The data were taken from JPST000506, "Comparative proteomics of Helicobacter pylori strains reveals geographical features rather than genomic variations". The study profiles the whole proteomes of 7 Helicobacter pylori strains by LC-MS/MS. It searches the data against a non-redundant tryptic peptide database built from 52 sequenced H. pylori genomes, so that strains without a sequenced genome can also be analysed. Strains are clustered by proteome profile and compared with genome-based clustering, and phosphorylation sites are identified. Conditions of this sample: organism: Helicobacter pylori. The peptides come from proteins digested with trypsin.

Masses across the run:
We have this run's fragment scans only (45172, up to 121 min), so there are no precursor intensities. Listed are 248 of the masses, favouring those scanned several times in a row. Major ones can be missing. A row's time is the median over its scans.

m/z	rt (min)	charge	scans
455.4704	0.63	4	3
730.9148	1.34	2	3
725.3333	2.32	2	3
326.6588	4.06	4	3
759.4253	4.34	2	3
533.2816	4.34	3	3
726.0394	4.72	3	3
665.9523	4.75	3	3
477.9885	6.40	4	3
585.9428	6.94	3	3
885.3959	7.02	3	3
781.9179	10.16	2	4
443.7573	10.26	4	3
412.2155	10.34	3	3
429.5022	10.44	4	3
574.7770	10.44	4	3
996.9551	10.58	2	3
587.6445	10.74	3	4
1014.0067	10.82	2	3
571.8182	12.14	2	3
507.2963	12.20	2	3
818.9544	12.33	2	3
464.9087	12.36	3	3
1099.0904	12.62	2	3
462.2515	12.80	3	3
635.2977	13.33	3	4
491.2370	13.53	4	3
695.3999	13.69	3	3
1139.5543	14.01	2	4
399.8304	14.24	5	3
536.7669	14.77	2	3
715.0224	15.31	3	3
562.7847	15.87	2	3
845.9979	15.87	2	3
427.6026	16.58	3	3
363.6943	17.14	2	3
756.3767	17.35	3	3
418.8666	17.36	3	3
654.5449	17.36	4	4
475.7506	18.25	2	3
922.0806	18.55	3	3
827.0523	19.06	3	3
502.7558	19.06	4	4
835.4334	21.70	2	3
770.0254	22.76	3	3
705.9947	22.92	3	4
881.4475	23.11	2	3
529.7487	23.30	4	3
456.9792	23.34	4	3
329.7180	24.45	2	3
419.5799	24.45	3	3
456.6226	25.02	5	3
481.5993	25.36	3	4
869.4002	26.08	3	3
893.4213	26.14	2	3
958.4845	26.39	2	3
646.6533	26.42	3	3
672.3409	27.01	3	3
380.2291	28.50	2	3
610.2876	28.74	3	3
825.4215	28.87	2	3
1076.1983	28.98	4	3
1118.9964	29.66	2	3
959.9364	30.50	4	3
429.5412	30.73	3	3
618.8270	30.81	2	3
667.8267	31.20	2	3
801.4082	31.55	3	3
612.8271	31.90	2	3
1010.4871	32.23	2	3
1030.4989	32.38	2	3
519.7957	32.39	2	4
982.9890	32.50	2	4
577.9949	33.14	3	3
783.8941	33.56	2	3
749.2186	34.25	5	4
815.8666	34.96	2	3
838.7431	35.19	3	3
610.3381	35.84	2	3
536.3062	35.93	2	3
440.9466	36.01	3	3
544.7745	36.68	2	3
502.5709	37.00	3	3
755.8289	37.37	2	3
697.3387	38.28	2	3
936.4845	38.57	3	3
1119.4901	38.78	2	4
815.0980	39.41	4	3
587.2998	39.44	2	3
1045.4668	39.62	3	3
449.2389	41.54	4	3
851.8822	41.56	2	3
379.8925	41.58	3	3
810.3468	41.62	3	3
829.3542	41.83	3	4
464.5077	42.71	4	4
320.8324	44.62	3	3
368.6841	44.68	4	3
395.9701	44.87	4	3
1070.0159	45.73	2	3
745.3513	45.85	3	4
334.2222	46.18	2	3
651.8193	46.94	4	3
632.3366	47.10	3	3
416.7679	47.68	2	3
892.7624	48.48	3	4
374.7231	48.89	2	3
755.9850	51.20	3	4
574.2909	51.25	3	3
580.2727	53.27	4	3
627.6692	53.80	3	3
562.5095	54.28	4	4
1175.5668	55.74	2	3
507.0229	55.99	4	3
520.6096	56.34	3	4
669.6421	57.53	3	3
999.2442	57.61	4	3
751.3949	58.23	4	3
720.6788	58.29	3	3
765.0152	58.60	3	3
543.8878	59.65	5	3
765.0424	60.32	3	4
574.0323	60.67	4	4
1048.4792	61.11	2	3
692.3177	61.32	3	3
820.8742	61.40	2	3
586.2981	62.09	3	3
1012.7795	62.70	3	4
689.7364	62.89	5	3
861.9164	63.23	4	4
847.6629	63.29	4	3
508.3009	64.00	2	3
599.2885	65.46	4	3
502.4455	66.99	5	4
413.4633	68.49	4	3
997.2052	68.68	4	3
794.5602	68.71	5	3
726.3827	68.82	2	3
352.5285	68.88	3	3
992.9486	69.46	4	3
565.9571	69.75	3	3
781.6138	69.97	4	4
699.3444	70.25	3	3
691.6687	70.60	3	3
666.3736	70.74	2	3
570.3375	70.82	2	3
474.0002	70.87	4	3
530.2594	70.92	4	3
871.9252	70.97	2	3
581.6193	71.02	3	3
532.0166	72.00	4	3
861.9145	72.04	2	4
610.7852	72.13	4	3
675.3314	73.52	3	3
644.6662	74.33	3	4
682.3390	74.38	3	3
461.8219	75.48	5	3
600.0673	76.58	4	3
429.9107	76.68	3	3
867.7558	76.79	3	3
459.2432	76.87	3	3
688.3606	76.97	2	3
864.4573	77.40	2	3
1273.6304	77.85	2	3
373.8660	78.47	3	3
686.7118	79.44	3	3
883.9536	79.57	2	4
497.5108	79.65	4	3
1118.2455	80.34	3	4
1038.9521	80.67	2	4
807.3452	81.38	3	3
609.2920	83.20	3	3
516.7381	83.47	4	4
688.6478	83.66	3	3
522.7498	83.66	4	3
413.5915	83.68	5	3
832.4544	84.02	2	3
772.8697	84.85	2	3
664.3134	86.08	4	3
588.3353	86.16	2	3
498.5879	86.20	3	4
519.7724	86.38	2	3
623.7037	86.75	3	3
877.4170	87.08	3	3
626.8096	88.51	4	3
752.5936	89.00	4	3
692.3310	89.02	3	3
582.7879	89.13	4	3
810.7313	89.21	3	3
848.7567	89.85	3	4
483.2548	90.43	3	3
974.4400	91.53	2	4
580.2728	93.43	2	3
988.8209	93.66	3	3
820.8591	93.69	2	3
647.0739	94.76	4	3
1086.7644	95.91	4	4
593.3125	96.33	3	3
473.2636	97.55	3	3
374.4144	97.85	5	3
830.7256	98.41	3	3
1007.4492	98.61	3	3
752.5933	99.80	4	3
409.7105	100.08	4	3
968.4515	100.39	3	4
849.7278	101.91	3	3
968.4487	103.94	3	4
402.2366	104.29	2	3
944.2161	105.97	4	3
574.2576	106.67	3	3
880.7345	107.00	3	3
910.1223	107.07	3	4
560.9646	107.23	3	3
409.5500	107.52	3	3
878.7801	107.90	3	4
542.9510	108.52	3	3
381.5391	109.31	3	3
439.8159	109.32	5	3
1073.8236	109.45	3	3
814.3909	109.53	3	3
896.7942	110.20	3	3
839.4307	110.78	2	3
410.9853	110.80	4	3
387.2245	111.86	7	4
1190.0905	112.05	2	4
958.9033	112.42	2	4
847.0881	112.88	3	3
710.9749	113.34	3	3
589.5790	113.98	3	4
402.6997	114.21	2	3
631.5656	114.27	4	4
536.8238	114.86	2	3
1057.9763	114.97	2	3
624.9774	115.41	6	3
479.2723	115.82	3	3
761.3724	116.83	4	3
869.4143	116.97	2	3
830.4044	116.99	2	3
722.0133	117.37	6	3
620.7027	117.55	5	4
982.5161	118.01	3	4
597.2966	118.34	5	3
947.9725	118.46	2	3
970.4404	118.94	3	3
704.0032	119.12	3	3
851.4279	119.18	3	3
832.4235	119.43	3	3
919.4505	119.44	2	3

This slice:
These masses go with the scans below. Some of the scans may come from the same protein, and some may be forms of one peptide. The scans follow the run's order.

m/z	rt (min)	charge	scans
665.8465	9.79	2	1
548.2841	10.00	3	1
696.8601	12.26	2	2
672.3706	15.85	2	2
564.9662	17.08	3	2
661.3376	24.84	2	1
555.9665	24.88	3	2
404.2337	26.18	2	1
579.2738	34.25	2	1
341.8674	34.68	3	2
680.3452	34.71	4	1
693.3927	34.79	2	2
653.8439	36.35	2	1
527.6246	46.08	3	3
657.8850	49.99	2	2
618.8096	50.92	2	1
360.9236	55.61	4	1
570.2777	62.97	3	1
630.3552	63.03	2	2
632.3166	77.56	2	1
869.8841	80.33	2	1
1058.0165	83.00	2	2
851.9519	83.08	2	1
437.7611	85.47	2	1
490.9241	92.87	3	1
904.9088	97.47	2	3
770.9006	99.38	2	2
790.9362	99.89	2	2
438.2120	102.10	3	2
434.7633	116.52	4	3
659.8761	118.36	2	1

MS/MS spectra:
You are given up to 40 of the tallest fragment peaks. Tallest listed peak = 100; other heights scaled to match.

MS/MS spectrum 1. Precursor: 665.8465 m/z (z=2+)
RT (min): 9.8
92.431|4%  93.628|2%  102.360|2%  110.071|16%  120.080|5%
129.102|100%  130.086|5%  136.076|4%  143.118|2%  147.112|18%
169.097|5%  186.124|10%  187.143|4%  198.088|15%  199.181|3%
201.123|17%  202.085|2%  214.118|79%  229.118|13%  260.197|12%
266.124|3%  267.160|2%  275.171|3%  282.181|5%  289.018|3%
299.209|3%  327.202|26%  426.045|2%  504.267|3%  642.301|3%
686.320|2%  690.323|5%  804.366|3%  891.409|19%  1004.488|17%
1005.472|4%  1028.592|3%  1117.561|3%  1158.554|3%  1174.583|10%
Ions assigned:
147.112 y(1) +K
260.197 y(2) +L
1004.488 y(10)
1117.561 y(11) +I
214.118 b(2) +NV
327.202 b(3) +I
129.102 y(1)-H2O
130.086 y(1)-NH3
186.124 a(2)
299.209 a(3)
Leading candidate: NVIAEGDEATALK
Est. probability: 0.85
Source protein: HP0423 family protein (AM496_05305, A0ABD4B5L6)

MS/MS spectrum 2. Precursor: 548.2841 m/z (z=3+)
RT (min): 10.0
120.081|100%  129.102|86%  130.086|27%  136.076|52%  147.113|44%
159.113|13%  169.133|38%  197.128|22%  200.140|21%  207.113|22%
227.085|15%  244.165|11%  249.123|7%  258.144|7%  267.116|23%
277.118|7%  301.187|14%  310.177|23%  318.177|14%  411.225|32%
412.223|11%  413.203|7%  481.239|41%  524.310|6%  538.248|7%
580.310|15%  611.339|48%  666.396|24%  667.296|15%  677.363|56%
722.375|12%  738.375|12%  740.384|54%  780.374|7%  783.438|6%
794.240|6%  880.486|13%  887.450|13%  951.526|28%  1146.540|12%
Ions assigned:
147.113 y(1) +K
310.177 y(2) +Y
411.225 y(3) +T
524.310 y(4) +I
611.339 y(5) +S
740.384 y(6) +E
887.450 y(7) +F
1146.540 y(10) +N[+0.9840]GS
200.140 b(2) +AK
301.187 b(3) +T
129.102 y(1)-H2O
130.086 y(1)-NH3
738.375 b(8)-H2O
169.133 int. PV-CO
197.128 int. PV
249.123 int. FE-CO
277.118 int. FE
413.203 int. TPVN[+0.9840]
120.081 imm(F)
136.076 imm(Y)
412.223 y(3) M+1
Leading candidate: AKTPVN[+0.9840]GSFESITYK
Est. probability: 0.95
Source protein: Polyisoprenoid-binding protein (CV728_05855, A0A518YG59)

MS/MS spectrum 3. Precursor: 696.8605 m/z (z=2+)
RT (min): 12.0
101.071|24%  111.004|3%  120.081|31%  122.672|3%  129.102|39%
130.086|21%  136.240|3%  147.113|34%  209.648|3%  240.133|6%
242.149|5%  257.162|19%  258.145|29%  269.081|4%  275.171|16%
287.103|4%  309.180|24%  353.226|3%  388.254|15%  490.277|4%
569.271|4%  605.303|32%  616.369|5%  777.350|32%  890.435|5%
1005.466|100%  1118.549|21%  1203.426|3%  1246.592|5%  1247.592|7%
Ions assigned:
147.113 y(1) +K
275.171 y(2) +Q
388.254 y(3) +I
616.369 y(5) +LD
490.277 b(4)
605.303 b(5) +D
777.350 b(7) +GD
890.435 b(8) +L
1005.466 b(9) +D
1118.549 b(10) +I
1246.592 b(11) +Q
129.102 y(1)-H2O
130.086 y(1)-NH3
257.162 y(2)-H2O
258.145 y(2)-NH3
242.149 int. IQ
101.071 imm(Q)
120.081 imm(F)
1247.592 b(11) M+1
Leading candidate: RSFVDGDLDIQK
Est. probability: 0.99
Source protein: Uncharacterized protein (AA973_05265, A0A1A9H9A7)

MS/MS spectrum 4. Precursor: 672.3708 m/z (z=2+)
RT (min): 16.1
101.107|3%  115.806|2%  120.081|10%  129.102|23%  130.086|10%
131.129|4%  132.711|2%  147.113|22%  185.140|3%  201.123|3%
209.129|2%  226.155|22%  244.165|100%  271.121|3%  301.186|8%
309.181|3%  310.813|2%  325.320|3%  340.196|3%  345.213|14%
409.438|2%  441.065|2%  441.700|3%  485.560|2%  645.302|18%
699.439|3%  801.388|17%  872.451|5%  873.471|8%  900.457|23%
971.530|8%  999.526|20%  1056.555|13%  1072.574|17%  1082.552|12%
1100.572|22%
Ions assigned:
147.113 y(1) +K
244.165 y(2) +P
345.213 y(3) +T
699.439 y(7)
645.302 b(5)
801.388 b(7) +VG
900.457 b(8) +V
999.526 b(9) +V
1100.572 b(10) +T
129.102 y(1)-H2O
130.086 y(1)-NH3
226.155 y(2)-H2O
271.121 b(2)-NH3
1082.552 b(10)-H2O
872.451 a(8)
971.530 a(9)
1072.574 a(10)
201.123 int. VT
101.107 imm(K)
Leading candidate: MRLEN[+0.9840]VGVVTPK
Est. probability: 0.98
Source protein: NADH-quinone oxidoreductase subunit D (nuoD, Q9ZJW4)

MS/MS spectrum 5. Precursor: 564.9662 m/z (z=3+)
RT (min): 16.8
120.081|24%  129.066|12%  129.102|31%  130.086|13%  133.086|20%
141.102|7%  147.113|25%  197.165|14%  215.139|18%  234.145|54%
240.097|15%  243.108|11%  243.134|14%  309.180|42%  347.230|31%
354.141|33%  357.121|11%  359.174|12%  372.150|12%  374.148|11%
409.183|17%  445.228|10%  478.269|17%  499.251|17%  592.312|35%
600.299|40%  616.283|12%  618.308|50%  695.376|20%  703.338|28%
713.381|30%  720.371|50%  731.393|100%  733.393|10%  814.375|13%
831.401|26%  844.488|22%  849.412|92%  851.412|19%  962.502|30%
Ions assigned:
147.113 y(1) +K
234.145 y(2) +S
347.230 y(3) +L
478.269 y(4) +M
592.312 y(5) +N
720.371 y(6) +Q
849.412 y(7) +E
962.502 y(8) +I
618.308 b(5)
731.393 b(6) +L
129.102 y(1)-H2O
130.086 y(1)-NH3
703.338 y(6)-NH3
831.401 y(7)-H2O
499.251 b(4)-H2O
600.299 b(5)-H2O
713.381 b(6)-H2O
215.139 int. TL
243.108 int. QN
243.134 int. IE
354.141 int. EQN-H2O
359.174 int. NML
372.150 int. EQN
374.148 int. QNM
445.228 int. ETTL
Leading candidate: [+57.0215]-KTETTLIEQNMLSK
Est. probability: 0.60
Other possibilities: KTE[+57.0215]TTLIEQNMLSK (prob. 0.10)
The peaks do not settle the modification site.
Source protein: UPF0174 protein HP_1588 (HP_1588, O26107) (or a close relative), if the peptide is right

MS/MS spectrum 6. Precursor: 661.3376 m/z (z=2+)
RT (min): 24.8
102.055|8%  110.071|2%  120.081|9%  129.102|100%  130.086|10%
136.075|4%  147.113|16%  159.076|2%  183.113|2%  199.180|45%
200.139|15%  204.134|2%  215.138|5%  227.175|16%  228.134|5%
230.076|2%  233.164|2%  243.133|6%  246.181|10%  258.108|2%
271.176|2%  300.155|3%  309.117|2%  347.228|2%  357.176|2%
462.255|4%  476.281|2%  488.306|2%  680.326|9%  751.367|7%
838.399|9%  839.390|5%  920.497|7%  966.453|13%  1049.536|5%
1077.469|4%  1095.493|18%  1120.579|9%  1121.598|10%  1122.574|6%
Ions assigned:
147.113 y(1) +K
347.228 y(3) +SL
462.255 y(4) +D
680.326 y(6) +SM
751.367 y(7) +A
838.399 y(8) +S
966.453 y(10) +GA
1095.493 y(11) +E
227.175 b(2) +LL
129.102 y(1)-H2O
130.086 y(1)-NH3
199.180 a(2)
159.076 int. AS
215.138 int. LE-CO
243.133 int. LE
258.108 int. EGA
300.155 int. LEG
102.055 imm(E)
839.390 y(8) M+1
Leading candidate: LLEGASASMDSLK
Est. probability: 0.99
Source protein: Polyisoprenoid-binding protein (CV728_05855, A0A518YG59)

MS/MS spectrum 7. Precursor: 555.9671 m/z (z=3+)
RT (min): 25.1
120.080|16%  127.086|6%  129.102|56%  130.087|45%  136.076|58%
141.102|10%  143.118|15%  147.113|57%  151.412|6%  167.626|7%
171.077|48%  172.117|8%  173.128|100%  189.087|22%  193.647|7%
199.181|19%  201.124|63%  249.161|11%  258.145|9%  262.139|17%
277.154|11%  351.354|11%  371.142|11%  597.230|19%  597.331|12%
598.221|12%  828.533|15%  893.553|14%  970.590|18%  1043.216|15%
Ions assigned: no ion series assigned
Leading candidate: none found

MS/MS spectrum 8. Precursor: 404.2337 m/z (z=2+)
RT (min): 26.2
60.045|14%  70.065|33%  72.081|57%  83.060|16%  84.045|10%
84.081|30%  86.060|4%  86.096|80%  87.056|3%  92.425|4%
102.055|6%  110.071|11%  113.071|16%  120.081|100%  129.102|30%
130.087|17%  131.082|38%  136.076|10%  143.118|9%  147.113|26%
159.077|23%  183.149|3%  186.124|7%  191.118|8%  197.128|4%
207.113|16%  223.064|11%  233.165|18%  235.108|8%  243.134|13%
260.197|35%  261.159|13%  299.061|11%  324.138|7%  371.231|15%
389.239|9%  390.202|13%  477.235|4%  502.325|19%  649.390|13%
Ions assigned:
147.113 y(1) +K
260.197 y(2) +I
389.239 y(3) +E
502.325 y(4) +L
649.390 y(5) +F
159.077 b(2) +AS
129.102 y(1)-H2O
130.087 y(1)-NH3
371.231 y(3)-H2O
131.082 a(2)
207.113 int. SF-CO
233.165 int. FL-CO
235.108 int. SF
243.134 int. LE
261.159 int. FL
390.202 int. FLE
477.235 int. SFLE
60.045 imm(S)
84.045 imm(E-H2O)
84.081 imm(K-NH3)
86.096 imm(L/I)
102.055 imm(E)
120.081 imm(F)
Leading candidate: ASFLEIK
Est. probability: 0.99
Source protein: Putative methylthiotransferase jhp_0270 (jhp_0270, Q9ZMF0) (or a close relative)

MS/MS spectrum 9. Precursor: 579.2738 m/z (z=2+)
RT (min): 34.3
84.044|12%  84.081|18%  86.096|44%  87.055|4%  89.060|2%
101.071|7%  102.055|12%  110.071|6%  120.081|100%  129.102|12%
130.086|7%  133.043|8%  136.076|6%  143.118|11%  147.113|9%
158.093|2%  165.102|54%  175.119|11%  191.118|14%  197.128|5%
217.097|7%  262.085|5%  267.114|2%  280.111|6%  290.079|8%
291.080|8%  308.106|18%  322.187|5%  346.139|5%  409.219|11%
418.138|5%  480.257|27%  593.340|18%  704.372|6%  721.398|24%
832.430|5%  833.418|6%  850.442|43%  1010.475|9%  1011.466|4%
Ions assigned:
175.119 y(1) +R
322.187 y(2) +F
409.219 y(3) +S
480.257 y(4) +A
593.340 y(5) +L
721.398 y(6) +Q
850.442 y(7) +E
1010.475 y(8) +C[+57.0215]
308.106 b(2) +FC[+57.0215]
158.093 y(1)-NH3
704.372 y(6)-NH3
832.430 y(7)-H2O
833.418 y(7)-NH3
280.111 a(2)
262.085 int. C[+57.0215]E-CO
290.079 int. C[+57.0215]E
418.138 int. C[+57.0215]EQ
84.044 imm(E-H2O)
86.096 imm(L/I)
101.071 imm(Q)
102.055 imm(E)
120.081 imm(F)
133.043 imm(C(cam))
1011.466 y(8) M+1
Leading candidate: FC[+57.0215]EQLASFR
Est. probability: 0.99
Source protein: Type II/IV secretion system ATPase subunit (RGC53_06875, A0AAW8XFG8)

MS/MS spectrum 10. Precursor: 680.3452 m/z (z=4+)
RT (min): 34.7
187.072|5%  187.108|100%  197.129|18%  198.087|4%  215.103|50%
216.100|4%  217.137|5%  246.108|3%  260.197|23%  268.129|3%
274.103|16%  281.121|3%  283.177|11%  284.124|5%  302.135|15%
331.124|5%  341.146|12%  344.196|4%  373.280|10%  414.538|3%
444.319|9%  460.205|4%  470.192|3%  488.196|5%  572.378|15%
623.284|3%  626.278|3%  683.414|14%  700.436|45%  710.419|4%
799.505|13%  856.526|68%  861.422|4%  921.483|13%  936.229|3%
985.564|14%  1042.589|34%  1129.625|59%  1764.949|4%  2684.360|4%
Ions assigned:
260.197 y(2) +IK
373.280 y(3) +L
856.526 y(8)
710.419 y(12)++
985.564 y(9)-H2O
197.129 b(2)-H2O
341.146 int. QDP
Leading candidate: LTYFYGYFQDPRYFDAISPLIK isolated at M+1
Est. probability: 0.50
Other possibilities: LTYFYGYFQ[+0.9840]DPRYFDAISPLIK (prob. 0.10)
Either deamidation, or the instrument picked a heavier isotope.
Source protein: Alpha-1,2-fucosyltransferase long form (Q9X436), if the peptide is right

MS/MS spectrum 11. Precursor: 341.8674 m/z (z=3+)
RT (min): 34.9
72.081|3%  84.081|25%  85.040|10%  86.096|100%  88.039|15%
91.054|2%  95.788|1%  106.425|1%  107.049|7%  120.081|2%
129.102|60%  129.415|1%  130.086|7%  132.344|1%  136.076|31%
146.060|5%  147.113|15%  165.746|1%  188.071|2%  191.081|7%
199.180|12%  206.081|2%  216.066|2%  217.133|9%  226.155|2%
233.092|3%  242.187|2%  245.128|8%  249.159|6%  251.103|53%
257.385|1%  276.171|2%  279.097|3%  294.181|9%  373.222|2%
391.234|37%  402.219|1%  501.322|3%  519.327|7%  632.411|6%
Ions assigned:
147.113 y(1) +K
294.181 y(2) +F
391.234 y(3) +P
519.327 y(4) +K
632.411 y(5) +L
279.097 b(2) +DY
129.102 y(1)-H2O
130.086 y(1)-NH3
276.171 y(2)-H2O
373.222 y(3)-H2O
501.322 y(4)-H2O
88.039 a(1)
251.103 a(2)
217.133 int. PF-CO
226.155 int. KP
242.187 int. LK
245.128 int. PF
84.081 imm(K-NH3)
86.096 imm(L/I)
120.081 imm(F)
136.076 imm(Y)
Leading candidate: DYILKPFK
Est. probability: 0.99
Source protein: Response regulator (EC547_02160, A0AB37V143)

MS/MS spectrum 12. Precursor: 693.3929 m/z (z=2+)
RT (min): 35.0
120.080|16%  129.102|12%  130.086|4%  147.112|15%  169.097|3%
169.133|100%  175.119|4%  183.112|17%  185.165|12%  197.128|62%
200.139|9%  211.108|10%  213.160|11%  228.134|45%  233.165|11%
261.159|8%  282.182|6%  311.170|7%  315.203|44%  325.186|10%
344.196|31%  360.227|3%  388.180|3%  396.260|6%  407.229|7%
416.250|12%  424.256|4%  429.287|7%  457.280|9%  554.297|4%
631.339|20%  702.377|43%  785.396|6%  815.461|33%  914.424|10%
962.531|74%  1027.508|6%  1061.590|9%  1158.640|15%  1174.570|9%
Ions assigned:
147.112 y(1) +K
315.203 y(3) +PA
416.250 y(4) +T
631.339 y(6) +SQ
702.377 y(7) +A
815.461 y(8) +I
962.531 y(9) +F
1061.590 y(10) +V
1158.640 y(11) +P
228.134 b(2) +LN
325.186 b(3) +P
424.256 b(4) +V
129.102 y(1)-H2O
130.086 y(1)-NH3
211.108 b(2)-NH3
407.229 b(4)-NH3
554.297 b(5)-NH3
200.139 a(2)
396.260 a(4)
169.097 int. PA
169.133 int. PV-CO
197.128 int. PV
233.165 int. FI-CO
261.159 int. FI
311.170 int. NPV
344.196 int. PVF
360.227 int. VFI
388.180 int. ASQT
457.280 int. PVFI
120.080 imm(F)
Leading candidate: LNPVFIASQTPAK
Est. probability: 0.99
Source protein: IS701 family transposase (F7218_07285, A0A7K1P217)

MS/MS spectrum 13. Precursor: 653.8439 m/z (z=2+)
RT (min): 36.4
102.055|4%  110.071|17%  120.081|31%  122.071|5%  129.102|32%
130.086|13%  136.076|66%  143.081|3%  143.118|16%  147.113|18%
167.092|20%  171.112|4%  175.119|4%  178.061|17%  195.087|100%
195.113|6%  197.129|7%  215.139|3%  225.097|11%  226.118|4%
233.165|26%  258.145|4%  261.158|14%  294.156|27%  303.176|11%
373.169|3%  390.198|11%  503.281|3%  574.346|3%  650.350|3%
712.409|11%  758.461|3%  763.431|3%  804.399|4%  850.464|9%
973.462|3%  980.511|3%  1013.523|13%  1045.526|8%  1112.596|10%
Ions assigned:
147.113 y(1) +K
390.198 y(3) +NE
503.281 y(4) +I
650.350 y(5) +F
763.431 y(6) +L
850.464 y(7) +S
1013.523 y(8) +Y
1112.596 y(9) +V
195.087 b(2) +GH
294.156 b(3) +V
804.399 b(7)
129.102 y(1)-H2O
130.086 y(1)-NH3
258.145 y(2)-H2O
373.169 y(3)-NH3
167.092 a(2)
233.165 int. LF-CO
261.158 int. LF
102.055 imm(E)
110.071 imm(H)
120.081 imm(F)
136.076 imm(Y)
Leading candidate: GHVYSLFINEK
Est. probability: 0.99
Source protein: tRNA N6-adenosine threonylcarbamoyltransferase (tsaD, A0A6F8E8N4)

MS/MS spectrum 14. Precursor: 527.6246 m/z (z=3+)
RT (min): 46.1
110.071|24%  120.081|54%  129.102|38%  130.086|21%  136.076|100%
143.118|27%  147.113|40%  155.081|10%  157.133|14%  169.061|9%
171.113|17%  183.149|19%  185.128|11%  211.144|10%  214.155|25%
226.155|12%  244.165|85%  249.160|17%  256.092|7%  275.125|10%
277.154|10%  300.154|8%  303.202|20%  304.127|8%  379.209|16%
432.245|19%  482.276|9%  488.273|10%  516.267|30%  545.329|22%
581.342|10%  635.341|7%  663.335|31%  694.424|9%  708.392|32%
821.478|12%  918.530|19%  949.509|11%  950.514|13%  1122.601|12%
Ions assigned:
147.113 y(1) +K
303.202 y(3) +GV
432.245 y(4) +E
545.329 y(5) +I
708.392 y(6) +Y
821.478 y(7) +L
918.530 y(8) +P
185.128 b(2) +AL
379.209 b(3) +H[+57.0215]
516.267 b(4) +H
663.335 b(5) +F
129.102 y(1)-H2O
130.086 y(1)-NH3
157.133 a(2)
488.273 a(4)
635.341 a(5)
183.149 int. PL-CO
211.144 int. PL
249.160 int. LY-CO
277.154 int. LY
300.154 int. IEG
110.071 imm(H)
120.081 imm(F)
136.076 imm(Y)
Leading candidate: ALH[+57.0215]HFPLYIEGVK
Est. probability: 0.40
Other possibilities: [+57.0215]-ALHHFPLYIEGVK (prob. 0.30)
The peaks do not settle the modification site.
Source protein: Large ribosomal subunit protein uL15 (rplO, A0A0B2E160), if the peptide is right

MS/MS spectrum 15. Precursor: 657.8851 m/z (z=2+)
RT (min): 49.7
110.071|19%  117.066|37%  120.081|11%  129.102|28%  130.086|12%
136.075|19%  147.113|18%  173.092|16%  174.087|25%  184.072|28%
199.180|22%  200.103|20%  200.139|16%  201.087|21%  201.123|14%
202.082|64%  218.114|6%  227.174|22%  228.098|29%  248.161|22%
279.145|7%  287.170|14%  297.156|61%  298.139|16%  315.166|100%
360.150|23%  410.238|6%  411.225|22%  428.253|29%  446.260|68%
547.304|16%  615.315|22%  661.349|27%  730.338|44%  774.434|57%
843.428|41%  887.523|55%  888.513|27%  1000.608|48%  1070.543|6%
Ions assigned:
147.113 y(1) +K
248.161 y(2) +T
446.260 y(4) +PT
547.304 y(5) +T
661.349 y(6) +N
774.434 y(7) +L
887.523 y(8) +I
1000.608 y(9) +L
202.082 b(2) +NS
315.166 b(3) +I
428.253 b(4) +L
129.102 y(1)-H2O
130.086 y(1)-NH3
184.072 b(2)-H2O
297.156 b(3)-H2O
298.139 b(3)-NH3
410.238 b(4)-H2O
411.225 b(4)-NH3
174.087 a(2)
287.170 a(3)
199.180 int. IL-CO
201.123 int. SI
227.174 int. IL
888.513 y(8) M+1
Leading candidate: NSILILNTPTTK
Est. probability: 0.99
Source protein: a variant or close relative of IS701 family transposase (F7218_07285, A0A7K1P217)

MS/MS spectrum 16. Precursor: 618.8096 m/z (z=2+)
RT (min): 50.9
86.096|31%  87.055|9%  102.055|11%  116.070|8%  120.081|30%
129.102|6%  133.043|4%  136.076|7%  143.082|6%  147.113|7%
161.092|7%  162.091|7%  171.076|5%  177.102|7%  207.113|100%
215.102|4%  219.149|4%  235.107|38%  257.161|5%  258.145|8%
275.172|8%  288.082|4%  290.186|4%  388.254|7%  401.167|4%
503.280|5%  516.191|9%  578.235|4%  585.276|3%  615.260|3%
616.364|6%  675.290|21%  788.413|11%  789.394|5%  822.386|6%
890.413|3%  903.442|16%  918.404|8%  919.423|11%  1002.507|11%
Compared with scan 3, this peptide measures about 156.10 Da lighter. Shared peaks include scan 3's y(1), y(2), y(3) and y(5).
Ions assigned:
147.113 y(1) +K
275.172 y(2) +Q
388.254 y(3) +I
503.280 y(4) +D
616.364 y(5) +L
788.413 y(7) +GD
903.442 y(8) +D
1002.507 y(9) +V
235.107 b(2) +SF
129.102 y(1)-H2O
257.161 y(2)-H2O
258.145 y(2)-NH3
207.113 a(2)
215.102 int. VD
288.082 int. DGD
401.167 int. DGDL
86.096 imm(L/I)
120.081 imm(F)
Leading candidate: SFVDGDLDIQK
Est. probability: 0.99
Source protein: Uncharacterized protein (AA973_05265, A0A1A9H9A7)

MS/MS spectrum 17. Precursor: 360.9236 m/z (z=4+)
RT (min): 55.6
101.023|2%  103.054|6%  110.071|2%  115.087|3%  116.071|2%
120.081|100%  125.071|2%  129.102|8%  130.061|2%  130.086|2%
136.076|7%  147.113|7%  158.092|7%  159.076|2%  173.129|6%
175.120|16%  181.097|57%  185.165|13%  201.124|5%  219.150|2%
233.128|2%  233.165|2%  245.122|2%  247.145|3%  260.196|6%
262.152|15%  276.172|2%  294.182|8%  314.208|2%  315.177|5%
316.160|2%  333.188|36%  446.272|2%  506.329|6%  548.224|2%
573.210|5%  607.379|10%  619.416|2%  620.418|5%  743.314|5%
Ions assigned: no ion series assigned
Leading candidate: none found

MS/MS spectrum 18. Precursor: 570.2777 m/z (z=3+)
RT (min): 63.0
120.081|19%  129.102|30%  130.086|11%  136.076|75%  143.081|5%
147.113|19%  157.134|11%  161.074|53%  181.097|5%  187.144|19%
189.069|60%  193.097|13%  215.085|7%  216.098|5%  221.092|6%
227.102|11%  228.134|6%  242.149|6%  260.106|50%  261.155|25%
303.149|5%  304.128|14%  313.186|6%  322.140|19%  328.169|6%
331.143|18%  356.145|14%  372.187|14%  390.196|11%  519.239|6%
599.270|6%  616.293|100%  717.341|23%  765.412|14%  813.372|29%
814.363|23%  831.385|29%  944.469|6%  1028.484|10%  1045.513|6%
Ions assigned:
147.113 y(1) +K
261.155 y(2) +N
390.196 y(3) +E
519.239 y(4) +E
616.293 y(5) +P
717.341 y(6) +T
831.385 y(7) +N
944.469 y(8) +L
1045.513 y(9) +T
189.069 b(2) +GM
260.106 b(3) +A
331.143 b(4) +A
129.102 y(1)-H2O
130.086 y(1)-NH3
372.187 y(3)-H2O
599.270 y(5)-NH3
813.372 y(7)-H2O
814.363 y(7)-NH3
1028.484 y(9)-NH3
161.074 a(2)
303.149 a(4)
143.081 int. AA
193.097 int. GY-CO
216.098 int. NT
221.092 int. GY
227.102 int. PE
228.134 int. LN
242.149 int. ALG
304.128 int. GYT-H2O
313.186 int. AALG
322.140 int. GYT
356.145 int. PEE
136.076 imm(Y)
Leading candidate: GMAALGYTLNTPEENK
Est. probability: 0.99
Source protein: ATP-dependent zinc metalloprotease FtsH (ftsH, P71408)

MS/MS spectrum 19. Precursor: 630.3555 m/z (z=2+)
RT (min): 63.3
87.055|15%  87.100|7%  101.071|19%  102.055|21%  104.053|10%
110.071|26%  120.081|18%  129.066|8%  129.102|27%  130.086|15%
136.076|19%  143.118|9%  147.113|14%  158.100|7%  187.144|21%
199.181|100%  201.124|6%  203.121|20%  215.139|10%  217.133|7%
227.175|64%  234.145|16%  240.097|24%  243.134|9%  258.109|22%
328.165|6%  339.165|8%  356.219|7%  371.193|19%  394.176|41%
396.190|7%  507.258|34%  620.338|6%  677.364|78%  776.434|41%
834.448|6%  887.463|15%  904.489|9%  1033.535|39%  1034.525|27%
Ions assigned:
147.113 y(1) +K
234.145 y(2) +S
394.176 y(3) +C[+57.0215]
507.258 y(4) +L
620.338 y(5) +L
677.364 y(6) +G
776.434 y(7) +V
904.489 y(8) +Q
1033.535 y(9) +E
227.175 b(2) +IL
356.219 b(3) +E
129.102 y(1)-H2O
130.086 y(1)-NH3
887.463 y(8)-NH3
199.181 a(2)
215.139 int. LE-CO
240.097 int. EQ-H2O
243.134 int. LE
258.109 int. EQ
371.193 int. LEQ
101.071 imm(Q)
102.055 imm(E)
1034.525 y(9) M+1
Leading candidate: ILEQVGLLC[+57.0215]SK
Est. probability: 0.99
Source protein: Putative methylthiotransferase jhp_0270 (jhp_0270, Q9ZMF0) (or a close relative)

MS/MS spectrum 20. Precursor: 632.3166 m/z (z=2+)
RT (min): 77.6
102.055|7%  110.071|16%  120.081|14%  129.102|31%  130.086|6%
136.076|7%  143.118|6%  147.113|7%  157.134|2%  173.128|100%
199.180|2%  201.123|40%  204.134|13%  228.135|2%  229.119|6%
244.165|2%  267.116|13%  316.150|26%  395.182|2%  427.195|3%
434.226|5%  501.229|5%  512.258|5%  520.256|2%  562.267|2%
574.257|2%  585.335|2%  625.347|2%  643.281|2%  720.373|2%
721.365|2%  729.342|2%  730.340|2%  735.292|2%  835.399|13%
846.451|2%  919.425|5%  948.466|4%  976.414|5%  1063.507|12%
Ions assigned:
204.134 y(2) +KG
520.256 y(5) +NAM
720.373 y(7) +SL
835.399 y(8) +D
1063.507 y(10) +DI
201.123 b(2) +SL
316.150 b(3) +D
173.128 a(2)
228.135 int. LN
229.119 int. LD
Leading candidate: SLDIDSLNAMKG
Est. probability: 0.99
Source protein: NADH-quinone oxidoreductase subunit K (nuoK, O25860)

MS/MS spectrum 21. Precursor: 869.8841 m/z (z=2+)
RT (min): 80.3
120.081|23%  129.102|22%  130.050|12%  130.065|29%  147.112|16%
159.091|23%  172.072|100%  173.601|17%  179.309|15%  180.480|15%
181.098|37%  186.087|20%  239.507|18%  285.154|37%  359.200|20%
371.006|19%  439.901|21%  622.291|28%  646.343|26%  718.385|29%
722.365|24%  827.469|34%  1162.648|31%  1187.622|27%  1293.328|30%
Ions assigned: no ion series assigned
Leading candidate: no confident match

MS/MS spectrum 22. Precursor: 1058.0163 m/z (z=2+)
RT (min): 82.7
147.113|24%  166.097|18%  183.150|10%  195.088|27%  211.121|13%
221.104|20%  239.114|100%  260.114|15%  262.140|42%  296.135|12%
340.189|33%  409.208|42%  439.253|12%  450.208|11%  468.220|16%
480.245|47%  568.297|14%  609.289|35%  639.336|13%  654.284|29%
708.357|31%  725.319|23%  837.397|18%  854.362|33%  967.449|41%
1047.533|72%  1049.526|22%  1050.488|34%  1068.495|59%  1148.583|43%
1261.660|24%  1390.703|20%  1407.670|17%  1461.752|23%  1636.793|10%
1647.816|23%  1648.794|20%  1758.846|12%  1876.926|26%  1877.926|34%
Ions assigned:
147.113 y(1) +K
262.140 y(2) +D
409.208 y(3) +F
480.245 y(4) +A
609.289 y(5) +E
708.357 y(6) +V
837.397 y(7) +E
1047.533 y(9) +PL
1148.583 y(10) +T
1261.660 y(11) +I
1390.703 y(12) +E
1461.752 y(13) +A
1647.816 y(15) +GE
1876.926 y(17) +TQ
239.114 b(2) +HT
468.220 b(4) +TQ
654.284 b(6) +GE
725.319 b(7) +A
854.362 b(8) +E
967.449 b(9) +I
1068.495 b(10) +T
1407.670 b(13) +PLE
1758.846 y(16)-NH3
221.104 b(2)-H2O
450.208 b(4)-H2O
1050.488 b(10)-H2O
211.121 a(2)
340.189 int. PLE
439.253 int. PLEV
568.297 int. PLEVE
639.336 int. PLEVEA
1648.794 y(15) M+1
1877.926 y(17) M+1
Leading candidate: HTTQGEAEITPLEVEAFDK
Est. probability: 0.99
Source protein: a variant or close relative of Citrate synthase (gltA, Q9ZN37)

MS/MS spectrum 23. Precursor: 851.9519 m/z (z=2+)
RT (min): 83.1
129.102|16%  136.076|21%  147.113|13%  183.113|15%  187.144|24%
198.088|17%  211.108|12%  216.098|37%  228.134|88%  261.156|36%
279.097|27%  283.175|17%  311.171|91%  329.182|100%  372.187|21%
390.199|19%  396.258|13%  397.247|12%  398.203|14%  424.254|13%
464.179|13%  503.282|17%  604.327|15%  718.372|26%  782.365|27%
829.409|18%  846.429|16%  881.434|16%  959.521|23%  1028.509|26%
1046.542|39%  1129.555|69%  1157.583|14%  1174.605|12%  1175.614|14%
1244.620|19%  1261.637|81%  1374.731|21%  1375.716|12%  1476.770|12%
Ions assigned:
147.113 y(1) +K
261.156 y(2) +N
390.199 y(3) +E
503.282 y(4) +L
604.327 y(5) +T
718.372 y(6) +N
846.429 y(7) +Q
959.521 y(8) +L
1046.542 y(9) +S
1174.605 y(10) +Q
1261.637 y(11) +S
1374.731 y(12) +I
228.134 b(2) +IN
329.182 b(3) +T
129.102 y(1)-H2O
372.187 y(3)-H2O
829.409 y(7)-NH3
1157.583 y(10)-NH3
1244.620 y(11)-NH3
211.108 b(2)-NH3
311.171 b(3)-H2O
424.254 b(4)-H2O
198.088 int. NT-H2O
216.098 int. NT
1175.614 y(10) M+1
1375.716 y(12) M+1
Leading candidate: INTISQSLQNTLENK
Est. probability: 0.99
Source protein: Hop family outer membrane protein HopA (hopA, A0AAE7P718)

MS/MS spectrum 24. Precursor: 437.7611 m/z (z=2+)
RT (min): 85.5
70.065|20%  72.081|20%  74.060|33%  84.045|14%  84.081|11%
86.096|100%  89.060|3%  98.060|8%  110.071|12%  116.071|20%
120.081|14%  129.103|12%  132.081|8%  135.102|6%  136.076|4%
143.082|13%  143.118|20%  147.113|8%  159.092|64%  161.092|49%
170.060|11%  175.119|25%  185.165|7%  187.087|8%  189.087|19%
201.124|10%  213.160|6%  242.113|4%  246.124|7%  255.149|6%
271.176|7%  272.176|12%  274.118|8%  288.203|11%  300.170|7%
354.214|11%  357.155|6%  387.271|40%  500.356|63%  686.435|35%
Ions assigned:
175.119 y(1) +R
288.203 y(2) +L
387.271 y(3) +V
500.356 y(4) +L
686.435 y(5) +W
189.087 b(2) +TS
271.176 y(2)-NH3
357.155 b(3)-H2O
74.060 a(1)
161.092 a(2)
185.165 int. LV-CO
213.160 int. LV
246.124 int. SW-CO
272.176 int. WL-CO
274.118 int. SW
300.170 int. WL
72.081 imm(V)
86.096 imm(L/I)
159.092 imm(W)
Leading candidate: TSWLVLR
Est. probability: 0.99
Source protein: Potassium channel protein (EGV97_02945, A0A1V3A3V3)

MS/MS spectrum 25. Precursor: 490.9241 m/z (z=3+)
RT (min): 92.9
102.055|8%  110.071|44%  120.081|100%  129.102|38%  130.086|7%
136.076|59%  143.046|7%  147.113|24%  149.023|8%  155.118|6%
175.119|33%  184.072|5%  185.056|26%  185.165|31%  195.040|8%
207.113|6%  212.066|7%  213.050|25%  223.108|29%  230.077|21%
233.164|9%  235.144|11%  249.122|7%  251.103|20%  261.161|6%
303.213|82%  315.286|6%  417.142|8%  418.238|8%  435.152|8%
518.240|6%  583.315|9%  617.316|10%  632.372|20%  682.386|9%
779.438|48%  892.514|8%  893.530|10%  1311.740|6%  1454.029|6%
Ions assigned: no ion series assigned
Leading candidate: unassigned

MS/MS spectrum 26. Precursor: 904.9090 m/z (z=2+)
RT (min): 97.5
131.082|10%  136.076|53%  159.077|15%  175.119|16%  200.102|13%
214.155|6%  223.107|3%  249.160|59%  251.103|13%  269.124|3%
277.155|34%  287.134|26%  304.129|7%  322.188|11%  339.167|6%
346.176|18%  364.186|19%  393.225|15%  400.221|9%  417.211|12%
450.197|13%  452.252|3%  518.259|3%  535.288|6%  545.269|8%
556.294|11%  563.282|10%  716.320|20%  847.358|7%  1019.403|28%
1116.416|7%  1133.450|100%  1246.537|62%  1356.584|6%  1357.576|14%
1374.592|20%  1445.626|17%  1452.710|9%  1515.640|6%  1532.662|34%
Ions assigned:
175.119 y(1) +R
322.188 y(2) +F
393.225 y(3) +A
556.294 y(4) +Y
716.320 y(5) +C[+57.0215]
847.358 y(6) +M
1019.403 y(8) +DG
1133.450 y(9) +N
1246.537 y(10) +I
1374.592 y(11) +Q
1445.626 y(12) +A
1532.662 y(13) +S
277.155 b(2) +IY
364.186 b(3) +S
563.282 b(5) +AQ
1116.416 y(9)-NH3
1356.584 y(11)-H2O
1357.576 y(11)-NH3
1515.640 y(13)-NH3
346.176 b(3)-H2O
417.211 b(4)-H2O
545.269 b(5)-H2O
249.160 a(2)
535.288 a(5)
131.082 int. SA-CO
159.077 int. SA
200.102 int. AQ
223.107 int. YS-CO
251.103 int. YS
269.124 int. SAQ-H2O
287.134 int. SAQ
400.221 int. SAQI
450.197 int. YSAQ
136.076 imm(Y)
Leading candidate: IYSAQINDGMC[+57.0215]YAFR
Est. probability: 0.99
Source protein: Uncharacterized protein (AA973_05265, A0A1A9H9A7)

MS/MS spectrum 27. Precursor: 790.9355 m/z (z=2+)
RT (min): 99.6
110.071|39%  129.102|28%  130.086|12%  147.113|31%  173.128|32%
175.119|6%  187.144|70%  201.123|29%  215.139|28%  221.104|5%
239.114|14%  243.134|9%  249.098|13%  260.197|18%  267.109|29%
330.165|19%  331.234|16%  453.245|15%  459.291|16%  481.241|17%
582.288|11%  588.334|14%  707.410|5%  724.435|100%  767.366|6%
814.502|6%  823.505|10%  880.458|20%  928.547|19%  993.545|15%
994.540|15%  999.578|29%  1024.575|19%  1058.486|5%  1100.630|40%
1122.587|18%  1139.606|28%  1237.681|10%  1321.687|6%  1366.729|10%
Ions assigned:
147.113 y(1) +K
260.197 y(2) +L
331.234 y(3) +A
459.291 y(4) +Q
588.334 y(5) +E
814.502 y(7) +LL
928.547 y(8) +N
999.578 y(9) +A
1100.630 y(10) +T
1237.681 y(11) +H
1366.729 y(12) +E
215.139 b(2) +TI
481.241 b(4) +EH
582.288 b(5) +T
767.366 b(7) +AN
880.458 b(8) +L
993.545 b(9) +L
1122.587 b(10) +E
1321.687 b(12) +QA
129.102 y(1)-H2O
130.086 y(1)-NH3
187.144 a(2)
453.245 a(4)
221.104 int. HT-H2O
239.114 int. HT
243.134 int. IE
249.098 int. EH-H2O
267.109 int. EH
110.071 imm(H)
994.540 b(9) M+1
Leading candidate: TIEHTANLLEQALK
Est. probability: 0.99
Source protein: Carbon-nitrogen hydrolase (AA973_02890, A0A1A9H856)

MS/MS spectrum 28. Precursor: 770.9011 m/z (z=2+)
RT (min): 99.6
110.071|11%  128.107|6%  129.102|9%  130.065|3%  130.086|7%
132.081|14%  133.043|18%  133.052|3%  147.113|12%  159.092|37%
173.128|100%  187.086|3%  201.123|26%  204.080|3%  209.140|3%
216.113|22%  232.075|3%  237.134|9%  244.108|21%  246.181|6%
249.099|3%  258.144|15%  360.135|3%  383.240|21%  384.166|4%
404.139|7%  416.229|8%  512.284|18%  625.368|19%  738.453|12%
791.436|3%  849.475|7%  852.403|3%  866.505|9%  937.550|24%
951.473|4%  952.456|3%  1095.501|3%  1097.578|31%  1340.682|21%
Ions assigned:
147.113 y(1) +K
246.181 y(2) +V
383.240 y(3) +H
512.284 y(4) +E
625.368 y(5) +L
738.453 y(6) +L
866.505 y(7) +Q
937.550 y(8) +A
1097.578 y(9) +C[+57.0215]
1340.682 y(11) +GW
201.123 b(2) +TV
258.144 b(3) +G
129.102 y(1)-H2O
130.086 y(1)-NH3
849.475 y(7)-NH3
173.128 a(2)
204.080 int. C[+57.0215]A-CO
209.140 int. HV-CO
216.113 int. GW-CO
232.075 int. C[+57.0215]A
237.134 int. HV
244.108 int. GW
360.135 int. C[+57.0215]AQ
404.139 int. GWC[+57.0215]
110.071 imm(H)
133.043 imm(C(cam))
159.092 imm(W)
Leading candidate: TVGWC[+57.0215]AQLLEHVK
Est. probability: 0.99
Source protein: Citrate synthase (gltA, Q9ZN37)

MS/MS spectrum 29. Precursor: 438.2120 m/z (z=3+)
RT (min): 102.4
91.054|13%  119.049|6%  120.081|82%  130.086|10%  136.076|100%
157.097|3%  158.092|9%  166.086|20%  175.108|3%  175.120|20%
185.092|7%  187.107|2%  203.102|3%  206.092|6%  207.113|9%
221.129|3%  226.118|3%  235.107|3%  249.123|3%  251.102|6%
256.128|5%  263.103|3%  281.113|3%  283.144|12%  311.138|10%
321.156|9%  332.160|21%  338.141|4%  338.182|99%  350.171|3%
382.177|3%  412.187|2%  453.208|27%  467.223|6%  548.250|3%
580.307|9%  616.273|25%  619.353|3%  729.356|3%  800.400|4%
Ions assigned:
175.120 y(1) +R
338.182 y(2) +Y
453.208 y(3) +D
616.273 y(4) +Y
729.356 y(5) +L
800.400 y(6) +A
203.102 b(2) +TT
350.171 b(3) +F
158.092 y(1)-NH3
321.156 y(2)-NH3
185.092 b(2)-H2O
332.160 b(3)-H2O
175.108 a(2)
207.113 int. YA-CO
221.129 int. TF-CO
235.107 int. YA
249.123 int. TF
283.144 int. FY-CO
311.138 int. FY
382.177 int. FYA
412.187 int. TFY
120.081 imm(F)
136.076 imm(Y)
Leading candidate: TTFYALYDYR
Est. probability: 0.99
Source protein: Outer membrane beta-barrel protein HofC (BIZ48_07650, A0A1Q9JBT2)

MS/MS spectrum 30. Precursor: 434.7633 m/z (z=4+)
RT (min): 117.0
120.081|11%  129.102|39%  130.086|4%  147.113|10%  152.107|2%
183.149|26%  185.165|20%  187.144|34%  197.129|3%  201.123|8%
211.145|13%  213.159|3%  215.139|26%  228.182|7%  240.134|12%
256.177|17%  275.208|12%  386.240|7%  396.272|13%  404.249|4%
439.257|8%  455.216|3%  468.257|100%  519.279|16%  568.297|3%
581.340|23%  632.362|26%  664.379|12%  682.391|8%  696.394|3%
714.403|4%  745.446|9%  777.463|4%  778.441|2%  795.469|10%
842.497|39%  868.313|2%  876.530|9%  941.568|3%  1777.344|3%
Ions assigned:
147.113 y(1) +K
275.208 y(2) +K
404.249 y(3) +E
519.279 y(4) +D
632.362 y(5) +L
745.446 y(6) +L
842.497 y(7) +P
941.568 y(8) +V
256.177 b(2) +RV
468.257 b(4) +PD
581.340 b(5) +L
682.391 b(6) +T
795.469 b(7) +L
129.102 y(1)-H2O
130.086 y(1)-NH3
386.240 y(3)-H2O
120.081 b(2)-NH3++
664.379 b(6)-H2O
777.463 b(7)-H2O
778.441 b(7)-NH3
876.530 b(8)-H2O
439.257 b(8)-NH3++
228.182 a(2)
183.149 int. PL-CO
185.165 int. LV-CO
187.144 int. LT-CO
197.129 int. VP
211.145 int. PL
213.159 int. LV
215.139 int. LT
568.297 int. PLLDE
696.394 int. PLLDEK
Leading candidate: RVPDLTLVPLLDEKK
Est. probability: 0.99
Source protein: ATP-dependent zinc metalloprotease FtsH (ftsH, P71408)

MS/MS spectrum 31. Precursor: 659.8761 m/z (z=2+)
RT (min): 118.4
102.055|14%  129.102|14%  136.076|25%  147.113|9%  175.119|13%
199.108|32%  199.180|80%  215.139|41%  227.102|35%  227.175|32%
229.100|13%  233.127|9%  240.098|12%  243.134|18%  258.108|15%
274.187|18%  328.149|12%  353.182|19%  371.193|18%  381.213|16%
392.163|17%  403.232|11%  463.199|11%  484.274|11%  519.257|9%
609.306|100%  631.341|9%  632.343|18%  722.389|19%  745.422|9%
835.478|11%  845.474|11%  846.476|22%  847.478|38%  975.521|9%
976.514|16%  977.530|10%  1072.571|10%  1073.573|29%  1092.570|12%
Ions assigned:
147.113 y(1) +K
381.213 y(3) +YA
609.306 y(5) +PM
722.389 y(6) +I
835.478 y(7) +L
1092.570 y(9) +EQ
227.175 b(2) +II
484.274 b(4) +EQ
129.102 y(1)-H2O
353.182 y(6)-NH3++
199.180 a(2)
215.139 int. IE-CO
229.100 int. PM
240.098 int. EQ-H2O
243.134 int. IE
258.108 int. EQ
371.193 int. IEQ
392.163 int. PMY
463.199 int. PMYA
102.055 imm(E)
136.076 imm(Y)
Leading candidate: IIEQLIPMYAK
Est. probability: 0.99
Source protein: NADH-quinone oxidoreductase subunit D (nuoD, Q9ZJW4)

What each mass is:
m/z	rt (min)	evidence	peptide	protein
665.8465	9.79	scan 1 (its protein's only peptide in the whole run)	NVIAEGDEATALK	HP0423 family protein (A0ABD4B5L6) (rests on one peptide)
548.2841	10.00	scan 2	AKTPVN[+0.9840]GSFESITYK	Polyisoprenoid-binding protein (A0A518YG59)
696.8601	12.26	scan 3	RSFVDGDLDIQK	Uncharacterized protein (A0A1A9H9A7)
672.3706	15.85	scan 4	MRLEN[+0.9840]VGVVTPK	nuoD
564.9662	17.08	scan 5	[+57.0215]-KTETTLIEQNMLSK (uncertain)	HP_1588 (or a close relative), if the peptide is right
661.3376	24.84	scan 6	LLEGASASMDSLK	Polyisoprenoid-binding protein (A0A518YG59)
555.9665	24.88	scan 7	unknown	-
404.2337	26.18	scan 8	ASFLEIK	jhp_0270 (or a close relative)
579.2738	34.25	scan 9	FC[+57.0215]EQLASFR	Type II/IV secretion system ATPase subunit (A0AAW8XFG8)
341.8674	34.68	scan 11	DYILKPFK	Response regulator (A0AB37V143)
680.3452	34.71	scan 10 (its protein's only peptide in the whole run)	LTYFYGYFQDPRYFDAISPLIK isolated at M+1 (uncertain)	Alpha-1,2-fucosyltransferase long form (Q9X436), if the peptide is right (rests on one peptide)
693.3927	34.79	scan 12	LNPVFIASQTPAK	IS701 family transposase (A0A7K1P217)
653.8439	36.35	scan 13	GHVYSLFINEK	tsaD
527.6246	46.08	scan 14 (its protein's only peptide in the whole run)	ALH[+57.0215]HFPLYIEGVK (only a guess)	rplO, if the peptide is right (rests on one peptide)
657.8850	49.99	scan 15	NSILILNTPTTK	a variant or close relative of IS701 family transposase (A0A7K1P217)
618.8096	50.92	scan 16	SFVDGDLDIQK	Uncharacterized protein (A0A1A9H9A7)
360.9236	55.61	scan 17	unknown	-
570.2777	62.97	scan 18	GMAALGYTLNTPEENK	ftsH
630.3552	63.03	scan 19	ILEQVGLLC[+57.0215]SK	jhp_0270 (or a close relative)
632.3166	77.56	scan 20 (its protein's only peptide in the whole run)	SLDIDSLNAMKG	nuoK (rests on one peptide)
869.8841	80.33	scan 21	unknown	-
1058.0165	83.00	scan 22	HTTQGEAEITPLEVEAFDK	a variant or close relative of gltA
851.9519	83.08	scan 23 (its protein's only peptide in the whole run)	INTISQSLQNTLENK	hopA (rests on one peptide)
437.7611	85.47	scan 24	TSWLVLR	Potassium channel protein (A0A1V3A3V3)
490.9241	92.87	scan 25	unknown	-
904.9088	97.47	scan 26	IYSAQINDGMC[+57.0215]YAFR	Uncharacterized protein (A0A1A9H9A7)
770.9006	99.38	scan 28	TVGWC[+57.0215]AQLLEHVK	gltA
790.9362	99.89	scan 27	TIEHTANLLEQALK	Carbon-nitrogen hydrolase (A0A1A9H856)
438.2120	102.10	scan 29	TTFYALYDYR	Outer membrane beta-barrel protein HofC (A0A1Q9JBT2)
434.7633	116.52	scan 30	RVPDLTLVPLLDEKK	ftsH
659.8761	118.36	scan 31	IIEQLIPMYAK	nuoD

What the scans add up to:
- Scans 2 and 6: 2 peptides of Polyisoprenoid-binding protein (CV728_05855, A0A518YG59). These scans cover residues 36-50 and 61-73 of its 184 residues.
- Scans 3, 16 and 26: 3 peptides of Uncharacterized protein (AA973_05265, A0A1A9H9A7). These scans cover residues 27-38 and 92-106 of its 183 residues.
- Scans 4 and 31: 2 peptides of NADH-quinone oxidoreductase subunit D (nuoD, Q9ZJW4). These scans cover residues 214-225 and 287-297 of its 409 residues.
- Scans 8 and 19: 2 peptides of Putative methylthiotransferase jhp_0270 (jhp_0270, Q9ZMF0). These scans cover residues 168-178 and 399-405 of its 418 residues. Each could also come from a close relative.
- Scans 12 and 15: 2 peptides of IS701 family transposase (F7218_07285, A0A7K1P217) or of its close relatives.
- Scans 18 and 30: 2 peptides of ATP-dependent zinc metalloprotease FtsH (ftsH, P71408). These scans cover residues 92-106 and 460-475 of its 632 residues.
- Scans 22 and 28: 2 peptides of Citrate synthase (gltA, Q9ZN37) or of its close relatives.